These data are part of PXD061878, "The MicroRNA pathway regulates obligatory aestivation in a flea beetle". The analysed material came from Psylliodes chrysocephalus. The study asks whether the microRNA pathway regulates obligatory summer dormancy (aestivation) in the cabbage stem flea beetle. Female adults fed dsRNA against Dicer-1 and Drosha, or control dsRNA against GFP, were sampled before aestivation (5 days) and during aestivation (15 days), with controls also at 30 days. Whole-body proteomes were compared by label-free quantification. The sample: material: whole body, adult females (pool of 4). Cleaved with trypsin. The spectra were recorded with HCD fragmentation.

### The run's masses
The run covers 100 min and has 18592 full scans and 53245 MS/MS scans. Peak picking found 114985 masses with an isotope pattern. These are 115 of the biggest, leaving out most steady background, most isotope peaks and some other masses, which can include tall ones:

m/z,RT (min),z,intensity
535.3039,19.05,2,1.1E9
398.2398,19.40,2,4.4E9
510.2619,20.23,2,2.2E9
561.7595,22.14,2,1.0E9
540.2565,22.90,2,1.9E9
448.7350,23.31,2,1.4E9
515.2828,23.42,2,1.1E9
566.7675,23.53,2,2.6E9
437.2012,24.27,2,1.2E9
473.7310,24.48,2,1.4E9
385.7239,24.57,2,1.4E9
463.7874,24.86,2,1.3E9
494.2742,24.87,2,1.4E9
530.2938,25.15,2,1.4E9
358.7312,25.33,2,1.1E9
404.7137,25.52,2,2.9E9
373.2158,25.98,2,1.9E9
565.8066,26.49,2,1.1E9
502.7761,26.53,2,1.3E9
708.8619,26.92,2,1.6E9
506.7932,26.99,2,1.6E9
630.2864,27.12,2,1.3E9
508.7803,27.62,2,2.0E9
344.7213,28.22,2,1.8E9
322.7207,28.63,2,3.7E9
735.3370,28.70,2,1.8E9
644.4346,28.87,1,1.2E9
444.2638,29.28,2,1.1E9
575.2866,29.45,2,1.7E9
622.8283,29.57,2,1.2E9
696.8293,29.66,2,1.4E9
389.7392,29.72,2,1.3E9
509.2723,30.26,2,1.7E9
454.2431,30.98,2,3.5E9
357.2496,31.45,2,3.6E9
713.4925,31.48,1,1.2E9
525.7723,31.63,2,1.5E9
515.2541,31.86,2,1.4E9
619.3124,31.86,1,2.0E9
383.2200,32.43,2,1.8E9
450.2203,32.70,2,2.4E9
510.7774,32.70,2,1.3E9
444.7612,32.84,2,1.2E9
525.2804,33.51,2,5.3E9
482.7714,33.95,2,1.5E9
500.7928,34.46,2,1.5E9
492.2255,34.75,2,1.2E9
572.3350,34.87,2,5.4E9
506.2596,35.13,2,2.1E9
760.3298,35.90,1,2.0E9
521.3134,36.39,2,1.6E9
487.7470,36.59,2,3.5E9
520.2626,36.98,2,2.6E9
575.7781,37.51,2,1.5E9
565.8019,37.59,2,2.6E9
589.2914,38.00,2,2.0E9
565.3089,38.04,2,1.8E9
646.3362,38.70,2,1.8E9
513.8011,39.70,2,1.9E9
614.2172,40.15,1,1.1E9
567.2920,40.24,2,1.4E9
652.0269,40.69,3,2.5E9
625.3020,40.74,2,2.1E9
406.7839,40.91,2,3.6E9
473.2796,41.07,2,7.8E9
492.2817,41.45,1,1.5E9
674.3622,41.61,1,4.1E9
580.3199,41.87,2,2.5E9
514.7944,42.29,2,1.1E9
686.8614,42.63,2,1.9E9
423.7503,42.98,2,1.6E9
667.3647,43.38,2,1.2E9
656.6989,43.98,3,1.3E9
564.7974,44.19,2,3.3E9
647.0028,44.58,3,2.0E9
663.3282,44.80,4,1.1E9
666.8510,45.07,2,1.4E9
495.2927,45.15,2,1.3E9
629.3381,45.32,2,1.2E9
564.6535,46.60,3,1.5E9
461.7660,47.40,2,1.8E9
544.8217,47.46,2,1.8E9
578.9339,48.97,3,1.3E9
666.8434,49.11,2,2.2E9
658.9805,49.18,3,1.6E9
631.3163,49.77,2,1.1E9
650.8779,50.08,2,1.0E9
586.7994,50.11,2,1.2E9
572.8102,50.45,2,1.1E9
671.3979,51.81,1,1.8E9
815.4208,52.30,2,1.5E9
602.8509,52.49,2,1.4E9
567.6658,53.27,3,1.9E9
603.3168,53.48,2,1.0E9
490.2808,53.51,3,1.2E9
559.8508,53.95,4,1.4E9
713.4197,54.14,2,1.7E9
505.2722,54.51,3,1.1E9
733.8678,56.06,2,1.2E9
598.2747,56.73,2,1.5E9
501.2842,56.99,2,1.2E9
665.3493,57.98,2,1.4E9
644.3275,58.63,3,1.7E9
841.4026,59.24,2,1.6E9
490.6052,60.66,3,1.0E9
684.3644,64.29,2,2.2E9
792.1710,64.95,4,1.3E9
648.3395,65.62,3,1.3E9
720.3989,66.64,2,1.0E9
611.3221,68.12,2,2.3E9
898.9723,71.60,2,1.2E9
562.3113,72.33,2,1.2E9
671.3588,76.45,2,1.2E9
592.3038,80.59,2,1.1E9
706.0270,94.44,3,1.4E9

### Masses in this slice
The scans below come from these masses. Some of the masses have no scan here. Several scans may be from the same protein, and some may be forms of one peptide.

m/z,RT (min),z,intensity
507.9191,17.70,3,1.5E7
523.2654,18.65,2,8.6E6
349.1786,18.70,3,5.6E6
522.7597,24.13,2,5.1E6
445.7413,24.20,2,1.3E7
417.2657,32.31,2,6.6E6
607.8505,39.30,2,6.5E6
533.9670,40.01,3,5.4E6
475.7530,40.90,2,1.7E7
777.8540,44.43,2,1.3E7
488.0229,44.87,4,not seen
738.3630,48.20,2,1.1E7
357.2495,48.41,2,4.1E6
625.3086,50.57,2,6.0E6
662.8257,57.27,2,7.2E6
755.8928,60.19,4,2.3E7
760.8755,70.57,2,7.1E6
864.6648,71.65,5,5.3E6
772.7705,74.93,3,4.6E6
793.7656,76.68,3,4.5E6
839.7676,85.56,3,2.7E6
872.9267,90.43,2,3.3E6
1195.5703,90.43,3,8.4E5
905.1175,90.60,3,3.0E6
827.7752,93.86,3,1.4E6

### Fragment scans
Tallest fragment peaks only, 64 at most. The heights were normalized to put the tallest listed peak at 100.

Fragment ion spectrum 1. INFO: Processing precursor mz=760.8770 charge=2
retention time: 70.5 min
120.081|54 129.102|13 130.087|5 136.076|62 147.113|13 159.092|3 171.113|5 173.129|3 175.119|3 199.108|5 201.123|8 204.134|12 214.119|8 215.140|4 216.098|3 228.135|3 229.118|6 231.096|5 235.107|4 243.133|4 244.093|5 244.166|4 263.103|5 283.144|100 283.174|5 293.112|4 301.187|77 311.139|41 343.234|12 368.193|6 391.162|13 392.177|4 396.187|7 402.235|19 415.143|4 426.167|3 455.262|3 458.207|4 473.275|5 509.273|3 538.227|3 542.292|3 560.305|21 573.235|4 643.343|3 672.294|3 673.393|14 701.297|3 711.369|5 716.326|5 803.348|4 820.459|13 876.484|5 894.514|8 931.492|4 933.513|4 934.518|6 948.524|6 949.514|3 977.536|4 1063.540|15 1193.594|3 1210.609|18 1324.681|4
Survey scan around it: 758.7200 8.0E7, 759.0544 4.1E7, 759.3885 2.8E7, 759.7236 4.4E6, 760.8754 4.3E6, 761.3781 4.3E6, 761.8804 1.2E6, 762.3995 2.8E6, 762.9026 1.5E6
Hits:
#1 FYFDQFLSATPGK: confident, 99%
Peak assignments: 120.081 (imm. F); 129.102 (y1-H2O+); 130.087 (y1-NH3+); 136.076 (imm. Y); 147.113 (y1+); 171.113 (int TP-CO); 173.129 (int LS-CO); 199.108 (int TP); 201.123 (int LS); 204.134 (y2+); 216.098 (int DQ-CO); 235.107 (int FD-CO); 244.093 (int DQ); 263.103 (int FD); 283.144 (a2+); 283.174 (y3-H2O+); 301.187 (y3+); 311.139 (b2+); 391.162 (int FDQ); 402.235 (y4+); 426.167 (int YFD); 455.262 (y5-H2O+); 458.207 (b3+); 473.275 (y5+); 538.227 (int FDQF); 542.292 (y6-H2O+); 560.305 (y6+); 573.235 (b4+); 673.393 (y7+); 701.297 (b5+); 820.459 (y8+); 931.492 (y9-NH3+); 948.524 (y9+); 1063.540 (y10+); 1193.594 (y11-NH3+); 1210.609 (y11+)

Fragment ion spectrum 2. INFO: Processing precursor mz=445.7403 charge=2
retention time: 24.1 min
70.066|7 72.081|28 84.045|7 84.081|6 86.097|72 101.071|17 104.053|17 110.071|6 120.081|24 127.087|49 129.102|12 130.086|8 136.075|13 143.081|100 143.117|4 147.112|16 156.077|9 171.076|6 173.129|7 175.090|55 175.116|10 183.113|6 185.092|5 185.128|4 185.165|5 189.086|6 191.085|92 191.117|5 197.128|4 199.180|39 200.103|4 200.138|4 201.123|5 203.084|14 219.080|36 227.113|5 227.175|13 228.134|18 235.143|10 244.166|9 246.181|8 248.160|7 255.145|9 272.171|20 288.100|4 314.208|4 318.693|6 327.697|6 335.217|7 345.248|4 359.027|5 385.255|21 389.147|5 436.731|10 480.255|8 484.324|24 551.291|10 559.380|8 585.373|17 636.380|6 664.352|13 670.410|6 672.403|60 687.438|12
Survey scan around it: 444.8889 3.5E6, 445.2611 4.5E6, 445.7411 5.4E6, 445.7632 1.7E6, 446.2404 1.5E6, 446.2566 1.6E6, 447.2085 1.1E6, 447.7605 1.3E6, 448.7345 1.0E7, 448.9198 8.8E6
Hits:
#1 M(+15.99)ASLSLPR: possible, 55%
Peak assignments: 70.066 (imm. P); 86.097 (imm. L/I); 104.053 (imm. M); 175.116 (y1+); 191.085 (a2+); 219.080 (b2+); 228.134 (y4-NH3++); 255.145 (y2-NH3+); 272.171 (y2+); 288.100 (b3-H2O+); 314.208 (int LSL); 327.697 (y6-H2O++); 385.255 (y3+); 436.731 (parent-H2O++); 585.373 (y5+); 672.403 (y6+)

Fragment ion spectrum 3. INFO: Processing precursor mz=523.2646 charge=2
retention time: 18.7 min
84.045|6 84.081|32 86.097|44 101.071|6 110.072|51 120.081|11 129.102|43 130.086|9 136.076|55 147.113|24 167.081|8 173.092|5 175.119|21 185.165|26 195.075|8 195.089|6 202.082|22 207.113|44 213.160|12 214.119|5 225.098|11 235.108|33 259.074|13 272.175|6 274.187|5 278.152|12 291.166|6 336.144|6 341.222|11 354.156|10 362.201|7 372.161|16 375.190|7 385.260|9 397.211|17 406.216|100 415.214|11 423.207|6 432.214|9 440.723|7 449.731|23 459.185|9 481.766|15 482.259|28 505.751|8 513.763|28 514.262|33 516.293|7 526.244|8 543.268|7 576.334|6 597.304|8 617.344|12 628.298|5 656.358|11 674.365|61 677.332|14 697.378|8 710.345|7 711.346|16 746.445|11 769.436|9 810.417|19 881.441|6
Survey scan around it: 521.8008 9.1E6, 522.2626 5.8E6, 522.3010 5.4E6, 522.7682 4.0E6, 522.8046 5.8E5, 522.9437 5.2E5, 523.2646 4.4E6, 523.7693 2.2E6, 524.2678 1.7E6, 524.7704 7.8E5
Hits:
#1 FSHGTMPIR: confident, 99%
Peak assignments: 86.097 (imm. L/I); 110.072 (imm. H); 120.081 (imm. F); 175.119 (y1+); 195.089 (int HG); 207.113 (a2+); 225.098 (int SH); 235.108 (b2+); 354.156 (b3-H2O+); 397.211 (y7-H2O++); 406.216 (y7++); 440.723 (y8-H2O++); 449.731 (y8++); 514.262 (parent-H2O++); 516.293 (y4+); 617.344 (y5+); 656.358 (y6-H2O+); 674.365 (y6+)

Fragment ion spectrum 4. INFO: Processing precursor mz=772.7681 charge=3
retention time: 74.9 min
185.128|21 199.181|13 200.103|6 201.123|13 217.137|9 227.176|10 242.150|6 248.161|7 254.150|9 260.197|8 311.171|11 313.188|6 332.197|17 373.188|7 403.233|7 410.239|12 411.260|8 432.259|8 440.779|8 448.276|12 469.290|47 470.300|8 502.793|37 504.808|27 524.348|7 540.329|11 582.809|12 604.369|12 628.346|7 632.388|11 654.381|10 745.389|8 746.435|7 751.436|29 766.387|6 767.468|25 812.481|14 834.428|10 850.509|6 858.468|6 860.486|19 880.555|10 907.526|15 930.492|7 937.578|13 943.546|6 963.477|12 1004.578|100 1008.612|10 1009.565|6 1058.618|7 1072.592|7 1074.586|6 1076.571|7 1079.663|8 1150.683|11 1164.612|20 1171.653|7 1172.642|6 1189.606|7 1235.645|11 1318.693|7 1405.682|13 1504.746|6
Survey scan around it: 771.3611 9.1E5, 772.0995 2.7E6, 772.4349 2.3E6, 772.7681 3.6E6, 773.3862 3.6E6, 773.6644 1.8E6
Hits:
#1 DLKPSILIGAAAC(+57.02)PGVFTSGVLK via the M+2 peak: confident, 99%
Peak assignments: 199.181 (int IL-CO); 200.103 (int GAA); 201.123 (a2+); 227.176 (int IL); 242.150 (int IGA); 254.150 (int PGV); 260.197 (y2+); 313.188 (int KPS); 411.260 (int PSIL); 440.779 (b8++); 469.290 (b9++); 502.793 (y10++); 504.808 (b10++); 524.348 (int PSILI); 540.329 (b11++); 582.809 (y11++); 604.369 (y6+); 654.381 (b6+); 751.436 (y7+); 767.468 (b7+); 850.509 (y8+); 880.555 (b8+); 907.526 (y9+); 937.578 (b9+); 1004.578 (y10+); 1008.612 (b10+); 1150.683 (b12+); 1164.612 (y11+); 1235.645 (y12+)

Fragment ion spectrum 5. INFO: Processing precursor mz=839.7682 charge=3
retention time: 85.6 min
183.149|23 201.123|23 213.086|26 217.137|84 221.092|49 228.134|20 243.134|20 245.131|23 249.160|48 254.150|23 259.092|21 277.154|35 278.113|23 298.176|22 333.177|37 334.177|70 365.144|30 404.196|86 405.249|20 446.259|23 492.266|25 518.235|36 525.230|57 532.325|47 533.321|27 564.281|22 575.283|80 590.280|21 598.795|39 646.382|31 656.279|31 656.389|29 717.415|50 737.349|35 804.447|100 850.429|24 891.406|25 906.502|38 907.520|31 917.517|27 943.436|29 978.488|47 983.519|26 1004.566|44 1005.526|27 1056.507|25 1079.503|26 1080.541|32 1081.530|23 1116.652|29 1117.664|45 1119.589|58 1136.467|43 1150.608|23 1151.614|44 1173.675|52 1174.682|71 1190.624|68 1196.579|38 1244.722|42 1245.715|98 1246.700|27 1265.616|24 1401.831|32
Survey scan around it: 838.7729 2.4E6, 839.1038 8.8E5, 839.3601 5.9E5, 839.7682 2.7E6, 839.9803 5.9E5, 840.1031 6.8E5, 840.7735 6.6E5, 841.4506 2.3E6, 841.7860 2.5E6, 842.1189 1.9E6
Hits:
#1 EANEKLEELASLADSISASLLGEK: confident, 99%
Peak assignments: 333.177 (y3+); 334.177 (b6-H2O++); 446.259 (y4+); 564.281 (b10++); 598.795 (b11-H2O++); 646.382 (y6+); 717.415 (y7+); 804.447 (y8+); 943.436 (b8+); 1004.566 (y10+); 1056.507 (b9+); 1119.589 (y11+); 1150.608 (y22-NH3++); 1190.624 (y12+); 1196.579 (b11-H2O+)
Probable second peptide in the scan: YLGVAGPINFLPFLR [z=2] - 277.154 (b2+); 532.325 (y4+); 1116.652 (y9+); 1173.675 (y10+); 1244.722 (y11+)

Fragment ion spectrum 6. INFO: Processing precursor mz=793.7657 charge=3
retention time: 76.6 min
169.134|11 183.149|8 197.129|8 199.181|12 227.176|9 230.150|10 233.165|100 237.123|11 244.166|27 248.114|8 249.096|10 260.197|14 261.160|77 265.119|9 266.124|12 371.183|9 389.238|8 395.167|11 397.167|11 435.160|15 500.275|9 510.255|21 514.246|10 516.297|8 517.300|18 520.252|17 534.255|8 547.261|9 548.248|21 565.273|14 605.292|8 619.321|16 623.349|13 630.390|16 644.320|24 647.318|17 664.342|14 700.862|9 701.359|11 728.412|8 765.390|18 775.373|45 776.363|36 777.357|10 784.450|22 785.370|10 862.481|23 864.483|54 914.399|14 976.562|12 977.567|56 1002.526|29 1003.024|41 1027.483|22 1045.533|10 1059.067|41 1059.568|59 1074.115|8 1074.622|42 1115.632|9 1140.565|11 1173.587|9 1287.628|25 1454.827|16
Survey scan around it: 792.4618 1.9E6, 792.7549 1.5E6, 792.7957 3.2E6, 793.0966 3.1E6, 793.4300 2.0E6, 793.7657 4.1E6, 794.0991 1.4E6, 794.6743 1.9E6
Hits:
#1 FLITDRPSDQNILAYIQELK via the M+2 peak: confident, 99%
Peak assignments: 233.165 (a2+); 260.197 (y2+); 261.160 (b2+); 389.238 (y3+); 500.275 (y4-NH3+); 517.300 (y4+); 534.255 (int YIQE); 644.320 (b11++); 700.862 (b12++); 701.359 (b12++ iso1); 728.412 (b6-H2O+); 864.483 (y7+); 977.567 (y8+); 1002.526 (y17++); 1003.024 (y17++ iso1); 1045.533 (b9+); 1059.067 (y18++); 1059.568 (y18++ iso1); 1173.587 (b10+); 1287.628 (b11+)

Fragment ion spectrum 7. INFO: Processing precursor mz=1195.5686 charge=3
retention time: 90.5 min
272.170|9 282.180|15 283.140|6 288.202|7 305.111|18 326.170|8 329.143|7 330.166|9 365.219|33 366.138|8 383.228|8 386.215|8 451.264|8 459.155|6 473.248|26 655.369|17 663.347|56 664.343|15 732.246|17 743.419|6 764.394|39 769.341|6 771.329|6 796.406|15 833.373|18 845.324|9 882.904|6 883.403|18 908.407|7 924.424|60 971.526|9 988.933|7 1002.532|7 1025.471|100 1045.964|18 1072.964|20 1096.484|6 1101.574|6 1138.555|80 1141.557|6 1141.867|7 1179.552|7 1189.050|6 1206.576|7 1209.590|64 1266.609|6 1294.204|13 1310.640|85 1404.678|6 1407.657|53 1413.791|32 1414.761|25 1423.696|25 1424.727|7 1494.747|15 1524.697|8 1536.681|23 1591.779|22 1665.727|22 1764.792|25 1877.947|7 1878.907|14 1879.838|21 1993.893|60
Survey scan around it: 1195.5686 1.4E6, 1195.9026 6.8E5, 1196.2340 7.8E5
Hits:
#1 C(+39.99)VESSEGILQHAIEEVDNPALTALTC(+57.02)TPDYLR: likely, 70%
Peak assignments: 282.180 (int PAL); 283.140 (int NPA); 288.202 (y2+); 329.143 (int VDN); 383.228 (int PALT); 451.264 (y3+); 459.155 (b4+); 663.347 (y5+); 732.246 (b7+); 764.394 (y6+); 796.406 (y14++); 833.373 (b15++); 845.324 (b8+); 882.904 (b16++); 924.424 (y7+); 988.933 (b18-NH3++); 1025.471 (y8+); 1045.964 (b19++); 1072.964 (b20-NH3++); 1138.555 (y9+); 1179.552 (b22-H2O++); 1209.590 (y10+); 1310.640 (y11+); 1407.657 (b13+); 1494.747 (y13+); 1536.681 (b14+); 1665.727 (b15+); 1764.792 (b16+); 1879.838 (b17+); 1993.893 (b18+)

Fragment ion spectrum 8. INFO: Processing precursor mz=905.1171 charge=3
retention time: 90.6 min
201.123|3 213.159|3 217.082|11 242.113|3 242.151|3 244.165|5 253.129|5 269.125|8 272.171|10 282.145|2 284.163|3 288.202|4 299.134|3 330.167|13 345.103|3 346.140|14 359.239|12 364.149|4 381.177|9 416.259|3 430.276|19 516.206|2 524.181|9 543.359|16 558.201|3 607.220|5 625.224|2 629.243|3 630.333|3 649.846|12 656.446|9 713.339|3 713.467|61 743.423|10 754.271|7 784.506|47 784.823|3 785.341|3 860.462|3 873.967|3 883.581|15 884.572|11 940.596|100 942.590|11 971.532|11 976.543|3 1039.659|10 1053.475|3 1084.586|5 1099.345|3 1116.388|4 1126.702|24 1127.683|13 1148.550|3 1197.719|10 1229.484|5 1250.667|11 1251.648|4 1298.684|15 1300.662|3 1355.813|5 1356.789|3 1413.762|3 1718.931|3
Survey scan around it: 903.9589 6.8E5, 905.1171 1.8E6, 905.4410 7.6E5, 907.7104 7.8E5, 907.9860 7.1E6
Hits:
#1 DTFC(+57.02)TFNDDIQGTASVGVAGLLAALR via the M+1 peak: confident, 99%
Peak assignments: 217.082 (b2+); 242.151 (int IQ); 288.202 (y2+); 345.103 (int NDD); 346.140 (b3-H2O+); 359.239 (y3+); 364.149 (b3+); 430.276 (y4+); 524.181 (b4+); 543.359 (y5+); 607.220 (b5-H2O+); 625.224 (b5+); 656.446 (y6+); 713.467 (y7+); 784.506 (y8+); 883.581 (y9+); 940.596 (y10+); 1039.659 (y11+); 1116.388 (b9+); 1126.702 (y12+); 1197.719 (y13+); 1229.484 (b10+); 1355.813 (y15+)

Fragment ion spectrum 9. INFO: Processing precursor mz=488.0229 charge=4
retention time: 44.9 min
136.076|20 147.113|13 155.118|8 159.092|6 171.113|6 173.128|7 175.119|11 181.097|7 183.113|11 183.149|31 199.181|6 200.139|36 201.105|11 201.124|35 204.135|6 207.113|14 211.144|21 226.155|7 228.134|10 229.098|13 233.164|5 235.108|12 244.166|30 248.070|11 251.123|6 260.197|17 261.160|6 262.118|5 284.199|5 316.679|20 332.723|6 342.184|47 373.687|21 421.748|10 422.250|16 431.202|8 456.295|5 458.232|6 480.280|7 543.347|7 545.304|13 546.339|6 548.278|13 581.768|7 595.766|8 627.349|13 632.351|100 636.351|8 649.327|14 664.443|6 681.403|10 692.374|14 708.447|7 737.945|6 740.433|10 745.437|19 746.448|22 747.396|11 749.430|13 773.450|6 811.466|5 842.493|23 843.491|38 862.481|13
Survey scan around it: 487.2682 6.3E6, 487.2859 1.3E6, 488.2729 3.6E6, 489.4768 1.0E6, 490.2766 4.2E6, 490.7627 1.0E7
Hits:
#1 NLSC(+57.02)IFEHGVKPPIIPK: probable, 90%
Peak assignments: 147.113 (y1+); 200.139 (a2+); 226.155 (y2-H2O+); 228.134 (b2+); 244.166 (y2+); 284.199 (y5++); 332.723 (y6++); 543.347 (y10++); 664.443 (y6+); 681.403 (y12++); 737.945 (y13++)
Probable second peptide in the scan: MPLPVNFR [z=2] - 175.119 (y1+); 342.184 (b3+); 632.351 (y5+); 745.437 (y6+); 842.493 (y7+)

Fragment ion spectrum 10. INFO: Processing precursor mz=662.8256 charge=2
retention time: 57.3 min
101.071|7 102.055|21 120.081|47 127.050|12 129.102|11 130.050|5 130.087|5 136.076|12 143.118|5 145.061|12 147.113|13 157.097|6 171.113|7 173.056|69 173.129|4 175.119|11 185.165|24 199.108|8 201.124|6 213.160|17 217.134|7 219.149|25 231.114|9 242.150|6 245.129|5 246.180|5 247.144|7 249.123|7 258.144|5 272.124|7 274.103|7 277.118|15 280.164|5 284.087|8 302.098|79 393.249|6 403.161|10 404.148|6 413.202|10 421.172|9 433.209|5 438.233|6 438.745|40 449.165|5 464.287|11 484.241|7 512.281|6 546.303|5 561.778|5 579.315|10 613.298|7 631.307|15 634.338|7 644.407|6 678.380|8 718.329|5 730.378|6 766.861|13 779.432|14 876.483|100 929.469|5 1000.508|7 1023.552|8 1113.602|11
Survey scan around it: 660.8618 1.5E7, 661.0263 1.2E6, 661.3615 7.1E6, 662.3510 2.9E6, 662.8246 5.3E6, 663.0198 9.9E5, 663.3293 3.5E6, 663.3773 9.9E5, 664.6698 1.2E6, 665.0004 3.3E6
Hits:
#1 GDEFPTVDAFVK: confident, 99%
Peak assignments: 102.055 (imm. E); 120.081 (imm. F); 129.102 (y1-H2O+); 130.087 (y1-NH3+); 145.061 (a2+); 147.113 (y1+); 171.113 (int PT-CO); 173.056 (b2+); 173.129 (int TV-CO); 199.108 (int PT); 201.124 (int TV); 217.134 (int FP-CO); 219.149 (int FV-CO); 245.129 (int FP); 246.180 (y2+); 247.144 (int FV); 249.123 (int EF-CO); 274.103 (a3+); 277.118 (int EF); 284.087 (b3-H2O+); 302.098 (b3+); 393.249 (y3+); 413.202 (int PTVD); 421.172 (a4+); 433.209 (int VDAF); 438.745 (y8++); 449.165 (b4+); 464.287 (y4+); 484.241 (int PTVDA); 512.281 (y9++); 579.315 (y5+); 631.307 (int PTVDAF); 678.380 (y6+); 779.432 (y7+); 876.483 (y8+); 1023.552 (y9+)

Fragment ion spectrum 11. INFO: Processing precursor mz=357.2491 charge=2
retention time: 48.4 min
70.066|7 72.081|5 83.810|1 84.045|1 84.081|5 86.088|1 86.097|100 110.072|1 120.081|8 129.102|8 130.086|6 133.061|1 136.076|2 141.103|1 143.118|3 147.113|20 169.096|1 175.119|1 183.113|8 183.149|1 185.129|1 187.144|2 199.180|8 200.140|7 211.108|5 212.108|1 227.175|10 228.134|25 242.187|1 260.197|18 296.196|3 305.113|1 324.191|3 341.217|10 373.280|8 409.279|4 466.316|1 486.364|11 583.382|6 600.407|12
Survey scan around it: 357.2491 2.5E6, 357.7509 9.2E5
Hits: not identified

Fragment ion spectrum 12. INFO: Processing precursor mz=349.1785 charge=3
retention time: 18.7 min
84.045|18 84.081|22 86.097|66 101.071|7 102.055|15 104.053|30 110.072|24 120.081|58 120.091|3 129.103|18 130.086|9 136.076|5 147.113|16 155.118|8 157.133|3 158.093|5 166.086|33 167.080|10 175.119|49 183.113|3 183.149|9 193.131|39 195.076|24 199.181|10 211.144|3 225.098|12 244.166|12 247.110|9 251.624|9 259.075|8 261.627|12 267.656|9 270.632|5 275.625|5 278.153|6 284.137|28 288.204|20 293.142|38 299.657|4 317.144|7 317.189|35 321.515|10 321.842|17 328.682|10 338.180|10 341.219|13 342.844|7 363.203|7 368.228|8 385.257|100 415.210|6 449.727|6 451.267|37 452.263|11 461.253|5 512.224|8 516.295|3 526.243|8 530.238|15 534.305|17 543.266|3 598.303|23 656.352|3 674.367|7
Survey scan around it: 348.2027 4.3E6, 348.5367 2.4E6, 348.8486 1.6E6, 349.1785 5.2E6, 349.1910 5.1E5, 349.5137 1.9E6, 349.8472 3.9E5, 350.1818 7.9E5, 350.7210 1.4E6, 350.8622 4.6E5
The same neutral mass as scan 3, at another charge and at about the same time. Shared peaks include scan 3's y1+, y4+, y6+ and y8++.
Hits:
#1 FSHGTMPIR: confident, 99%
Peak assignments: 86.097 (imm. L/I); 104.053 (imm. M); 110.072 (imm. H); 120.081 (imm. F); 158.093 (y1-NH3+); 175.119 (y1+); 183.149 (int PI-CO); 193.131 (y3++); 211.144 (int PI); 225.098 (int SH); 288.204 (y2+); 328.682 (y6-H2O++); 368.228 (y3-NH3+); 385.257 (y3+); 449.727 (y8++); 512.224 (b5-H2O+); 516.295 (y4+); 530.238 (b5+); 656.352 (y6-H2O+); 674.367 (y6+)

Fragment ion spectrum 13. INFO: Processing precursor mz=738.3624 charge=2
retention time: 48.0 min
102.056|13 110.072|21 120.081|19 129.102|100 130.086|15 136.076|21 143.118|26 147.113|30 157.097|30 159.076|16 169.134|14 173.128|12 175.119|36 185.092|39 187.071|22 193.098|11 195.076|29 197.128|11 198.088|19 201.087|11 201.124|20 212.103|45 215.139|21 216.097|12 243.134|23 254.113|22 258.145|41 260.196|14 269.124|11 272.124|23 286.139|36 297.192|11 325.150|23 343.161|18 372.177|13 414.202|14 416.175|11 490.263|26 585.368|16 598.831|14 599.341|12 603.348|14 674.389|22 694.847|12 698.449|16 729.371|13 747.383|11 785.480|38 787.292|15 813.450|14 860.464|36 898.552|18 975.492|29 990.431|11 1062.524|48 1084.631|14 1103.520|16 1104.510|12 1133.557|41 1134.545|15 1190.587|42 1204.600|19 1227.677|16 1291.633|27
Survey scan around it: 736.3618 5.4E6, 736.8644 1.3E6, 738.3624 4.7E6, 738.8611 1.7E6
Hits:
#1 SPSAASDWAISLDR: confident, 99%
Peak assignments: 157.097 (a2+); 175.119 (y1+); 185.092 (b2+); 254.113 (b3-H2O+); 272.124 (b3+); 325.150 (b4-H2O+); 343.161 (b4+); 414.202 (b5+); 490.263 (y4+); 603.348 (y5+); 674.389 (y6+); 694.847 (y13++); 860.464 (y7+); 975.492 (y8+); 1062.524 (y9+); 1133.557 (y10+); 1204.600 (y11+); 1291.633 (y12+)

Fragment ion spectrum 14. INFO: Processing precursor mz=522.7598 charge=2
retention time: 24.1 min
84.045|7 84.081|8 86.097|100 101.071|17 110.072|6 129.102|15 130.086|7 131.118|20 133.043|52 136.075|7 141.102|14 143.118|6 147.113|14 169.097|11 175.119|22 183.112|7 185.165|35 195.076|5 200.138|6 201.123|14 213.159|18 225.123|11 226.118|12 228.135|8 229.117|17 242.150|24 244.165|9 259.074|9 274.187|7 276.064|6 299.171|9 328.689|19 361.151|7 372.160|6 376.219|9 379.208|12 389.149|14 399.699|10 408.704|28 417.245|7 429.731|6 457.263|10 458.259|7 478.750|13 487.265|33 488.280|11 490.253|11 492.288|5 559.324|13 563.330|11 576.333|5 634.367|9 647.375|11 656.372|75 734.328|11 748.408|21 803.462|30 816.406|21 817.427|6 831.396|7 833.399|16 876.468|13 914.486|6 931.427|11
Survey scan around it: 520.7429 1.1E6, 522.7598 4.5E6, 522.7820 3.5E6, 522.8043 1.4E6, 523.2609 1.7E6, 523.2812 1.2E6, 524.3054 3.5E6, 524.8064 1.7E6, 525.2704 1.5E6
Hits:
#1 LDC(+57.02)PAALER: confident, 99%
Peak assignments: 84.045 (imm. E-H2O); 86.097 (imm. L/I); 133.043 (imm. C(cam)); 175.119 (y1+); 201.123 (a2+); 229.117 (b2+); 328.689 (y6++); 361.151 (a3+); 389.149 (b3+); 399.699 (y7-H2O++); 408.704 (y7++); 417.245 (y3+); 488.280 (y4+); 559.324 (y5+); 656.372 (y6+); 816.406 (y7+); 931.427 (y8+)
Probable second peptide in the scan: APQNAAIGFR [z=2] - 169.097 (b2+); 379.208 (y3+); 492.288 (y4+); 563.330 (y5+); 634.367 (y6+); 748.408 (y7+); 876.468 (y8+)

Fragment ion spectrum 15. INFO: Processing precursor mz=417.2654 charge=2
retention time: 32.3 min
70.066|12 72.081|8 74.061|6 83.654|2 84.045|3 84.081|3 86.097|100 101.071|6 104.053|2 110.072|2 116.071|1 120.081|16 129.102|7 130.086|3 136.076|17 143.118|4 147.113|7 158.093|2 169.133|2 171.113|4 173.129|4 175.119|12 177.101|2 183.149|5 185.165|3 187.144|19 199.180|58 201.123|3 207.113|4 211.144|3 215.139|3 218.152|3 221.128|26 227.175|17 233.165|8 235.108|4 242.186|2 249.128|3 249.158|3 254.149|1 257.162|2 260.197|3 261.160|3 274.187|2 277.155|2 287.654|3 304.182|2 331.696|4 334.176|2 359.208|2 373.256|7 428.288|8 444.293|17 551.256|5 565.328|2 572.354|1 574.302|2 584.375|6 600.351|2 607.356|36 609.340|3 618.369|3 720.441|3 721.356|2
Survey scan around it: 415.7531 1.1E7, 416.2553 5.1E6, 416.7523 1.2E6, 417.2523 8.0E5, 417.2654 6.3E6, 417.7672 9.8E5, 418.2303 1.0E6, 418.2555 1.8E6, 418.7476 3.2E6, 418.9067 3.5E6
Hits:
#1 LLYAVVR: probable, 95%
Peak assignments: 72.081 (imm. V); 86.097 (imm. L/I); 136.076 (imm. Y); 143.118 (int AV-CO); 158.093 (y1-NH3+); 171.113 (int AV); 175.119 (y1+); 199.180 (a2+); 207.113 (int YA-CO); 227.175 (b2+); 235.108 (int YA); 249.158 (int LY-CO); 257.162 (y2-NH3+); 274.187 (y2+); 277.155 (int LY); 304.182 (y5++); 334.176 (int YAV); 373.256 (y3+); 444.293 (y4+); 607.356 (y5+); 720.441 (y6+)

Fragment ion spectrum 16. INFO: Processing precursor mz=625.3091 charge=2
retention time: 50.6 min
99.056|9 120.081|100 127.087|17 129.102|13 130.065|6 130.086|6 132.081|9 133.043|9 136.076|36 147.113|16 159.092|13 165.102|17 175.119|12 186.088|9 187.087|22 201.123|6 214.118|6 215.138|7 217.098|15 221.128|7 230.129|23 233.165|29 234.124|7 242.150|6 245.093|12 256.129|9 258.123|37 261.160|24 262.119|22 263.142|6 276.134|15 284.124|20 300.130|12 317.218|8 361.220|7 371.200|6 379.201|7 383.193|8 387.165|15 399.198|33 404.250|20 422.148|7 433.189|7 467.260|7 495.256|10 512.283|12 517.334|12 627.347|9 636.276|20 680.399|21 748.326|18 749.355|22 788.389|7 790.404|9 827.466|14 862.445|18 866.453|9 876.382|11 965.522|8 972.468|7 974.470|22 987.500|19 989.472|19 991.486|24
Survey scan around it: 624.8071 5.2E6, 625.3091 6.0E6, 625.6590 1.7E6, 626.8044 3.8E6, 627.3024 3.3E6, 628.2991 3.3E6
Hits:
#1 AWELIC(+57.02)DVSR via the M+1 peak: confident, 99%
Peak assignments: 133.043 (imm. C(cam)); 159.092 (imm. W); 175.119 (y1+); 230.129 (a2+); 258.123 (b2+); 361.220 (y3+); 387.165 (b3+); 636.276 (y5+); 749.355 (y6+); 862.445 (y7+); 991.486 (y8+)

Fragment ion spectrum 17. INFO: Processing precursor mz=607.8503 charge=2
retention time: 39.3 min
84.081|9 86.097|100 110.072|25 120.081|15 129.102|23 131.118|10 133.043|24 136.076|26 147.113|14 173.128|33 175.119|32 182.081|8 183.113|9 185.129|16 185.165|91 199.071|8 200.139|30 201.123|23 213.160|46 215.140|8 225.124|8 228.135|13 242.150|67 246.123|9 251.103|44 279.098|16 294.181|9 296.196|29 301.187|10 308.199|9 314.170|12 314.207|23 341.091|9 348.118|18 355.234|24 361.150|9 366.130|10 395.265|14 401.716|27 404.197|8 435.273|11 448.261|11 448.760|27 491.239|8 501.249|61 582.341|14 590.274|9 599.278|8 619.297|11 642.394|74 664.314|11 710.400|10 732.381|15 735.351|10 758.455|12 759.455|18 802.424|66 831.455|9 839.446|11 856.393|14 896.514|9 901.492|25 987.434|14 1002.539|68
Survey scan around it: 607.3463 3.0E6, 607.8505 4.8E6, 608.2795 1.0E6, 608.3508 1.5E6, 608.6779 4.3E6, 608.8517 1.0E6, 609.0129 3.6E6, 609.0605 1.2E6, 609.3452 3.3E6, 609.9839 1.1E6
Hits:
#1 VITVC(+57.02)PGLTVR: confident, 99%
Peak assignments: 86.097 (imm. L/I); 133.043 (imm. C(cam)); 173.128 (int TV-CO); 175.119 (y1+); 183.113 (int TV-H2O); 185.165 (a2+); 201.123 (int TV); 213.160 (b2+); 215.140 (int IT); 296.196 (b3-H2O+); 314.207 (b3+); 395.265 (b4-H2O+); 401.716 (y7++); 642.394 (y6+); 802.424 (y7+); 901.492 (y8+); 1002.539 (y9+)
Probable second peptide in the scan: DYSLAYPPC(+57.02)K [z=2] - 147.113 (y1+); 279.098 (b2+); 366.130 (b3+); 404.197 (y3+); 501.249 (y4+); 664.314 (y5+); 735.351 (y6+)

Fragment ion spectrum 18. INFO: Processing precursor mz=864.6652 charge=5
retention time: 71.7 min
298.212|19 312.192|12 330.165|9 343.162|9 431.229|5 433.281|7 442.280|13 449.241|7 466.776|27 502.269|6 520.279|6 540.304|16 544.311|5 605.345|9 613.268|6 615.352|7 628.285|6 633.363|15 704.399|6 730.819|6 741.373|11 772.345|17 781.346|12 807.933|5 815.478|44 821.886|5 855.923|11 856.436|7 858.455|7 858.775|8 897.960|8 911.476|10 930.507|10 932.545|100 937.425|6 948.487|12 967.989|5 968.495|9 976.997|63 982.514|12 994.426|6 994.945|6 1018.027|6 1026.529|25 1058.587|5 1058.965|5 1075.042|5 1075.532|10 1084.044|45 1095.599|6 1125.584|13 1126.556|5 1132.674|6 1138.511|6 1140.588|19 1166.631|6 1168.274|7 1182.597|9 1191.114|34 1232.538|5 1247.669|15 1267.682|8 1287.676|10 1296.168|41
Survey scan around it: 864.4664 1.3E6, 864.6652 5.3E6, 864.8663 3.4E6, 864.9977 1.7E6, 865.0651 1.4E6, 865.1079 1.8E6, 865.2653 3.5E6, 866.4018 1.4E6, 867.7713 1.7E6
Hits:
#1 LALYTALAGIKPNQC(+57.02)LPITIDVGTNNEEHLKDPIYPGIR via the M+1 peak: probable, 90%
Peak assignments: 298.212 (b3+); 312.192 (int PIT); 330.165 (int TID); 431.229 (int IYPG); 442.280 (y4+); 449.241 (int ALYT); 540.304 (int PITID); 544.311 (b5-H2O+); 605.345 (y5+); 615.352 (b6-H2O+); 633.363 (b6+); 807.933 (b15++); 815.478 (y7+); 897.960 (y15++); 930.507 (y8+); 948.487 (y16++); 967.989 (y17-H2O++); 968.495 (y17-NH3++); 976.997 (y17++); 1018.027 (y18-NH3++); 1026.529 (y18++); 1058.587 (y9+); 1075.042 (y19-H2O++); 1075.532 (y19-NH3++); 1084.044 (y19++); 1140.588 (y20++); 1182.597 (y21-NH3++); 1191.114 (y21++); 1247.669 (y22++); 1287.676 (y23-NH3++); 1296.168 (y23++)

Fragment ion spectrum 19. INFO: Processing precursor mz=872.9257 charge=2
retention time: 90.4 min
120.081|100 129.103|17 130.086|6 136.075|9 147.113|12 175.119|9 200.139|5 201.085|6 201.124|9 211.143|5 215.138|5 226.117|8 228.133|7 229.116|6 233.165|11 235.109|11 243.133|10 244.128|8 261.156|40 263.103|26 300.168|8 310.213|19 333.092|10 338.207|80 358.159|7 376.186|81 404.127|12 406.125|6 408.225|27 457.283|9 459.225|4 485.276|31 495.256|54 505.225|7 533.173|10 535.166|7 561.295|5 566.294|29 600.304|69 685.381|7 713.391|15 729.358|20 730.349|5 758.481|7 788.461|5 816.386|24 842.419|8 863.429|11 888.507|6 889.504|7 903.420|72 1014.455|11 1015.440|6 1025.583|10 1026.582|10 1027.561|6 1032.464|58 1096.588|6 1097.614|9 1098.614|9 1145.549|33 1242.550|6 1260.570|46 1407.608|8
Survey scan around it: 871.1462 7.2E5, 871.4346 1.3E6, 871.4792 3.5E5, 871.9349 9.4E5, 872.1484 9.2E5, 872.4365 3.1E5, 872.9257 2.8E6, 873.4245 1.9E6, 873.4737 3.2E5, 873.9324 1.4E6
Hits:
#1 (-17.03)-QLLFDLESSYASFNK: confident, 99%
Peak assignments: 120.081 (imm. F); 129.103 (y1-H2O+); 130.086 (y1-NH3+); 136.075 (imm. Y); 147.113 (y1+); 201.124 (int DL-CO); 215.138 (int LE-CO); 229.116 (int DL); 235.109 (int YA); 243.133 (int LE); 244.128 (y2-NH3+); 261.156 (y2+); 263.103 (int FD); 310.213 (a3+); 338.207 (b3+); 358.159 (int DLE); 376.186 (int LFD); 408.225 (y3+); 457.283 (a4+); 485.276 (b4+); 495.256 (y4+); 566.294 (y5+); 600.304 (b5+); 713.391 (b6+); 729.358 (y6+); 816.386 (y7+); 903.420 (y8+); 1014.455 (y9-H2O+); 1015.440 (y9-NH3+); 1032.464 (y9+); 1145.549 (y10+); 1260.570 (y11+)

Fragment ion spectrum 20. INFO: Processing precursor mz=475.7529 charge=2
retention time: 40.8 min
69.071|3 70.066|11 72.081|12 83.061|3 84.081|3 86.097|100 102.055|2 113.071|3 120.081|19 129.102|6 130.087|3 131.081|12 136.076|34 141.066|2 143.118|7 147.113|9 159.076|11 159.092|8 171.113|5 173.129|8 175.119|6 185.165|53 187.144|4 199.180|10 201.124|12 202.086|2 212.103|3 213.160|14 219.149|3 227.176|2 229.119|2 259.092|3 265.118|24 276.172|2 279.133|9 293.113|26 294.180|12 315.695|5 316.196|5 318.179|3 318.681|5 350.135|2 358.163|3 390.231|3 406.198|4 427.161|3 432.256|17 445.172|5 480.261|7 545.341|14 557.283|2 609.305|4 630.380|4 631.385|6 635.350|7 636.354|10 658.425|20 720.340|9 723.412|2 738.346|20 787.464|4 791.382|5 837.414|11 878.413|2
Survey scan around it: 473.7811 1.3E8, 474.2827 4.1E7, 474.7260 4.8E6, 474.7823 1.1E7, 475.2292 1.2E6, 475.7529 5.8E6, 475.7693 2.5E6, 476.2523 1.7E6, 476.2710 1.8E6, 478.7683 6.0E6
Hits:
#1 IVEEWFK: confident, 99%
Peak assignments: 72.081 (imm. V); 84.081 (imm. K-NH3); 86.097 (imm. L/I); 102.055 (imm. E); 120.081 (imm. F); 129.102 (y1-H2O+); 130.087 (y1-NH3+); 147.113 (y1+); 159.092 (imm. W); 185.165 (a2+); 201.124 (int VE-CO); 213.160 (b2+); 229.119 (int VE); 259.092 (int EE); 276.172 (y2-H2O+); 294.180 (y2+); 358.163 (int VEE); 427.161 (int EEW-H2O); 445.172 (int EEW); 480.261 (y3+); 609.305 (y4+); 720.340 (y5-H2O+); 738.346 (y5+); 837.414 (y6+)
Probable second peptide in the scan: YELLGSLR [z=2] - 175.119 (y1+); 293.113 (b2+); 406.198 (b3+); 432.256 (y4+); 545.341 (y5+); 658.425 (y6+); 787.464 (y7+)

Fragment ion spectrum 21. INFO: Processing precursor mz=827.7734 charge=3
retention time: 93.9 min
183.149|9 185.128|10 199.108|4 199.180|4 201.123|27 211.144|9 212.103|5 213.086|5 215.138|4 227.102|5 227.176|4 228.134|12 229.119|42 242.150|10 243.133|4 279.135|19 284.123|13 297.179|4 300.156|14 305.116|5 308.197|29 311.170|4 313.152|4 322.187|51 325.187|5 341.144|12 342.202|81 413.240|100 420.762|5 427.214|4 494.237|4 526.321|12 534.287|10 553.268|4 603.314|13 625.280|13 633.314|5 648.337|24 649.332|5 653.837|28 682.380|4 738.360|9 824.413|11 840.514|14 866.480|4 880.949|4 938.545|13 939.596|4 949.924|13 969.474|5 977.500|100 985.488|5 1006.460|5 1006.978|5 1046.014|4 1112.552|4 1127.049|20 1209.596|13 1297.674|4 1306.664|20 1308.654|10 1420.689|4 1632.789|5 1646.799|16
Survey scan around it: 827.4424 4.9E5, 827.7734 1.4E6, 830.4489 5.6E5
Hits:
#1 DLIAIPPLPENPPNFLIMGDFR via the M+2 peak: confident, 99%
Peak assignments: 183.149 (int IP-CO); 185.128 (int IA); 199.108 (int PE-CO); 199.180 (int LI-CO); 201.123 (a2+); 211.144 (int IP); 212.103 (int NP); 227.102 (int PE); 227.176 (int LI); 229.119 (b2+); 308.197 (int IPP); 322.187 (y2+); 341.144 (int PEN); 342.202 (b3+); 413.240 (b4+); 494.237 (y4+); 526.321 (b5+); 625.280 (y5+); 648.337 (int PPLPEN); 653.837 (y11++); 738.360 (y6+); 977.500 (y17++); 1112.552 (y9+); 1209.596 (y10+); 1306.664 (y11+); 1420.689 (y12+); 1646.799 (y14+)

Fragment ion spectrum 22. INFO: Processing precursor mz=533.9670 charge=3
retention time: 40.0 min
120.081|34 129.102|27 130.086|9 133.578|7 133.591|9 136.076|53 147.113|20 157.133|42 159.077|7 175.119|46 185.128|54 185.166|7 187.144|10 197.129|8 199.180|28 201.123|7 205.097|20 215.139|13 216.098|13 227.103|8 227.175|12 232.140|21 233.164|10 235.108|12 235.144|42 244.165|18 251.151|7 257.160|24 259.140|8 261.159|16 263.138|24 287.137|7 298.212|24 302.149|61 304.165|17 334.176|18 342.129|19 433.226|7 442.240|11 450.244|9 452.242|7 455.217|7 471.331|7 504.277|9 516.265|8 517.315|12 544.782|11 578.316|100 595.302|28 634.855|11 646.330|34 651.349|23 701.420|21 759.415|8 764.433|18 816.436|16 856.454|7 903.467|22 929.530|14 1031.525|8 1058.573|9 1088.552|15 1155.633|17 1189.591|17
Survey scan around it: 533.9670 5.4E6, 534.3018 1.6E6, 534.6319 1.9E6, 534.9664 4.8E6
Hits:
#1 IALITGGASGLGFSHAK: confident, 99%
Peak assignments: 120.081 (imm. F); 129.102 (y1-H2O+); 130.086 (y1-NH3+); 147.113 (y1+); 157.133 (a2+); 185.128 (b2+); 201.123 (y2-NH3+); 216.098 (int TGG); 287.137 (int TGGA); 298.212 (b3+); 442.240 (y4+); 452.242 (y9++); 516.265 (y11++); 544.782 (y12++); 595.302 (y13++); 646.330 (y6+); 759.415 (y7+); 816.436 (y8+); 903.467 (y9+); 1031.525 (y11+); 1088.552 (y12+); 1189.591 (y13+)
Probable second peptide in the scan: VYALPEDITEVKPK [z=3] - 244.165 (y2+); 263.138 (b2+); 334.176 (b3+); 471.331 (y4+); 701.420 (y6+); 929.530 (y8+); 1058.573 (y9+)

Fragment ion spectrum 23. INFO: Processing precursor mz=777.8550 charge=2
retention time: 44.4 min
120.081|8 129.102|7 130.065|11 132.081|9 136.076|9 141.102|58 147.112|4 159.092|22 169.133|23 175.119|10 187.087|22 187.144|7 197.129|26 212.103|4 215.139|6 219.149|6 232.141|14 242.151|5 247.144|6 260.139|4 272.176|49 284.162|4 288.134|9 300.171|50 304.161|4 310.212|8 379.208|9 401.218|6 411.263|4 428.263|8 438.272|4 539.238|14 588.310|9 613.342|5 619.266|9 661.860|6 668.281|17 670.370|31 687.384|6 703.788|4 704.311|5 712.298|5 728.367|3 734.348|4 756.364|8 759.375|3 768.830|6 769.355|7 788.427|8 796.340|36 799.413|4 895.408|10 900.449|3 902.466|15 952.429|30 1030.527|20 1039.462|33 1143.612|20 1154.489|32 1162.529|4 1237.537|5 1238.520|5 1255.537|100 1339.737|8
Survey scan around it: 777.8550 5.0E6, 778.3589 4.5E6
Hits:
#1 LWTDSGVQEC(+57.02)FGR: confident, 99%
Peak assignments: 120.081 (imm. F); 159.092 (imm. W); 175.119 (y1+); 232.141 (y2+); 260.139 (int WT-CO); 272.176 (a2+); 288.134 (int WT); 300.171 (b2+); 379.208 (y3+); 401.218 (b3+); 539.238 (y4+); 619.266 (y11-H2O++); 668.281 (y5+); 796.340 (y6+); 895.408 (y7+); 952.429 (y8+); 1039.462 (y9+); 1154.489 (y10+); 1237.537 (y11-H2O+); 1238.520 (y11-NH3+); 1255.537 (y11+)

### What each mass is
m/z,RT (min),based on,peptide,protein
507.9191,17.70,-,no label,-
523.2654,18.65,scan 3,FSHGTMPIR,Ubiquitin-like domain-containing protein (A0A9P0CIX8)
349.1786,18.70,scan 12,FSHGTMPIR,Ubiquitin-like domain-containing protein (A0A9P0CIX8)
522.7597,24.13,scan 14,LDC(+57.02)PAALER,Vacuolar protein sorting-associated protein 28 homolog (A0A9P0GJD0)
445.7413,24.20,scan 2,M(+15.99)ASLSLPR (uncertain),"Huntingtin-interacting protein 1 (A0A9P0CQH9), if the peptide is right"
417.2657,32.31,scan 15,LLYAVVR,Malic enzyme (A0A9P0CL55)
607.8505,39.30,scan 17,VITVC(+57.02)PGLTVR,Alcohol dehydrogenase (A0A9P0D5H5)
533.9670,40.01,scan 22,IALITGGASGLGFSHAK,Alcohol dehydrogenase (A0A9P0D5H5)
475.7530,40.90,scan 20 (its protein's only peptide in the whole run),IVEEWFK,Uncharacterized protein (A0A9P0GB83) (rests on one peptide)
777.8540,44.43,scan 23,LWTDSGVQEC(+57.02)FGR,Guanine nucleotide-binding protein G(O) subunit alpha (A0A9P0GDS0)
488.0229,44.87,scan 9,NLSC(+57.02)IFEHGVKPPIIPK,"Probable arginine--tRNA ligase, cytoplasmic (A0A9P0D8P0)"
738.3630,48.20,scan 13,SPSAASDWAISLDR,Glycoside hydrolase family protein 48 (A0A9P0CRY6)
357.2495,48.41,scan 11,no label,-
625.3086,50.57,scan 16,AWELIC(+57.02)DVSR via the M+1 peak,"Probable arginine--tRNA ligase, cytoplasmic (A0A9P0D8P0)"
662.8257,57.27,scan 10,GDEFPTVDAFVK,Vacuolar protein sorting-associated protein 28 homolog (A0A9P0GJD0)
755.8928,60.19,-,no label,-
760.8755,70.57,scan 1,FYFDQFLSATPGK,Malic enzyme (A0A9P0CL55)
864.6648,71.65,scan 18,LALYTALAGIKPNQC(+57.02)LPITIDVGTNNEEHLKDPIYPGIR via the M+1 peak,Malic enzyme (A0A9P0CL55)
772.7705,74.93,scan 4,DLKPSILIGAAAC(+57.02)PGVFTSGVLK via the M+2 peak,Malic enzyme (A0A9P0CL55)
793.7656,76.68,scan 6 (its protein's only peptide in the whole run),FLITDRPSDQNILAYIQELK via the M+2 peak,Uncharacterized protein (A0A9P0GB83) (rests on one peptide)
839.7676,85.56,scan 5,EANEKLEELASLADSISASLLGEK,Huntingtin-interacting protein 1 (A0A9P0CQH9)
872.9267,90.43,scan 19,(-17.03)-QLLFDLESSYASFNK,Vacuolar protein sorting-associated protein 28 homolog (A0A9P0GJD0)
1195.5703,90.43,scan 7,C(+39.99)VESSEGILQHAIEEVDNPALTALTC(+57.02)TPDYLR (uncertain),"Huntingtin-interacting protein 1 (A0A9P0CQH9), if the peptide is right"
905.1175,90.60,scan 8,DTFC(+57.02)TFNDDIQGTASVGVAGLLAALR via the M+1 peak,Malic enzyme (A0A9P0CL55)
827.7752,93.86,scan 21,DLIAIPPLPENPPNFLIMGDFR via the M+2 peak,Huntingtin-interacting protein 1 (A0A9P0CQH9)

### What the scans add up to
- Scans 1, 4, 8, 15 and 18: 5 peptides of Malic enzyme (PSYICH_LOCUS3080, A0A9P0CL55). These scans cover residues 32-44, 161-167, 250-288, 337-362 and 447-469 of its 648 residues.
- Scans 5 and 21: 2 peptides of Huntingtin-interacting protein 1 (PSYICH_LOCUS3666, A0A9P0CQH9). These scans cover residues 272-293 and 684-707 of its 949 residues. Scans 2 and 7 may belong here too.
- Scans 6 and 20: 2 peptides of Uncharacterized protein (PSYICH_LOCUS4339, A0A9P0GB83). These scans cover residues 33-52 and 94-100 of its 185 residues.
- Scans 9 and 16: 2 peptides of Probable arginine--tRNA ligase, cytoplasmic (PSYICH_LOCUS12745, A0A9P0D8P0). These scans cover residues 184-200 and 317-326 of its 668 residues.
- Scans 10, 14 and 19: 3 peptides of Vacuolar protein sorting-associated protein 28 homolog (PSYICH_LOCUS11564, A0A9P0GJD0). These scans cover residues 77-88, 92-100 and 194-208 of its 214 residues.
- Scans 17 and 22: 2 peptides of Alcohol dehydrogenase (PSYICH_LOCUS14916, A0A9P0D5H5). These scans cover residues 9-25 and 182-192 of its 275 residues.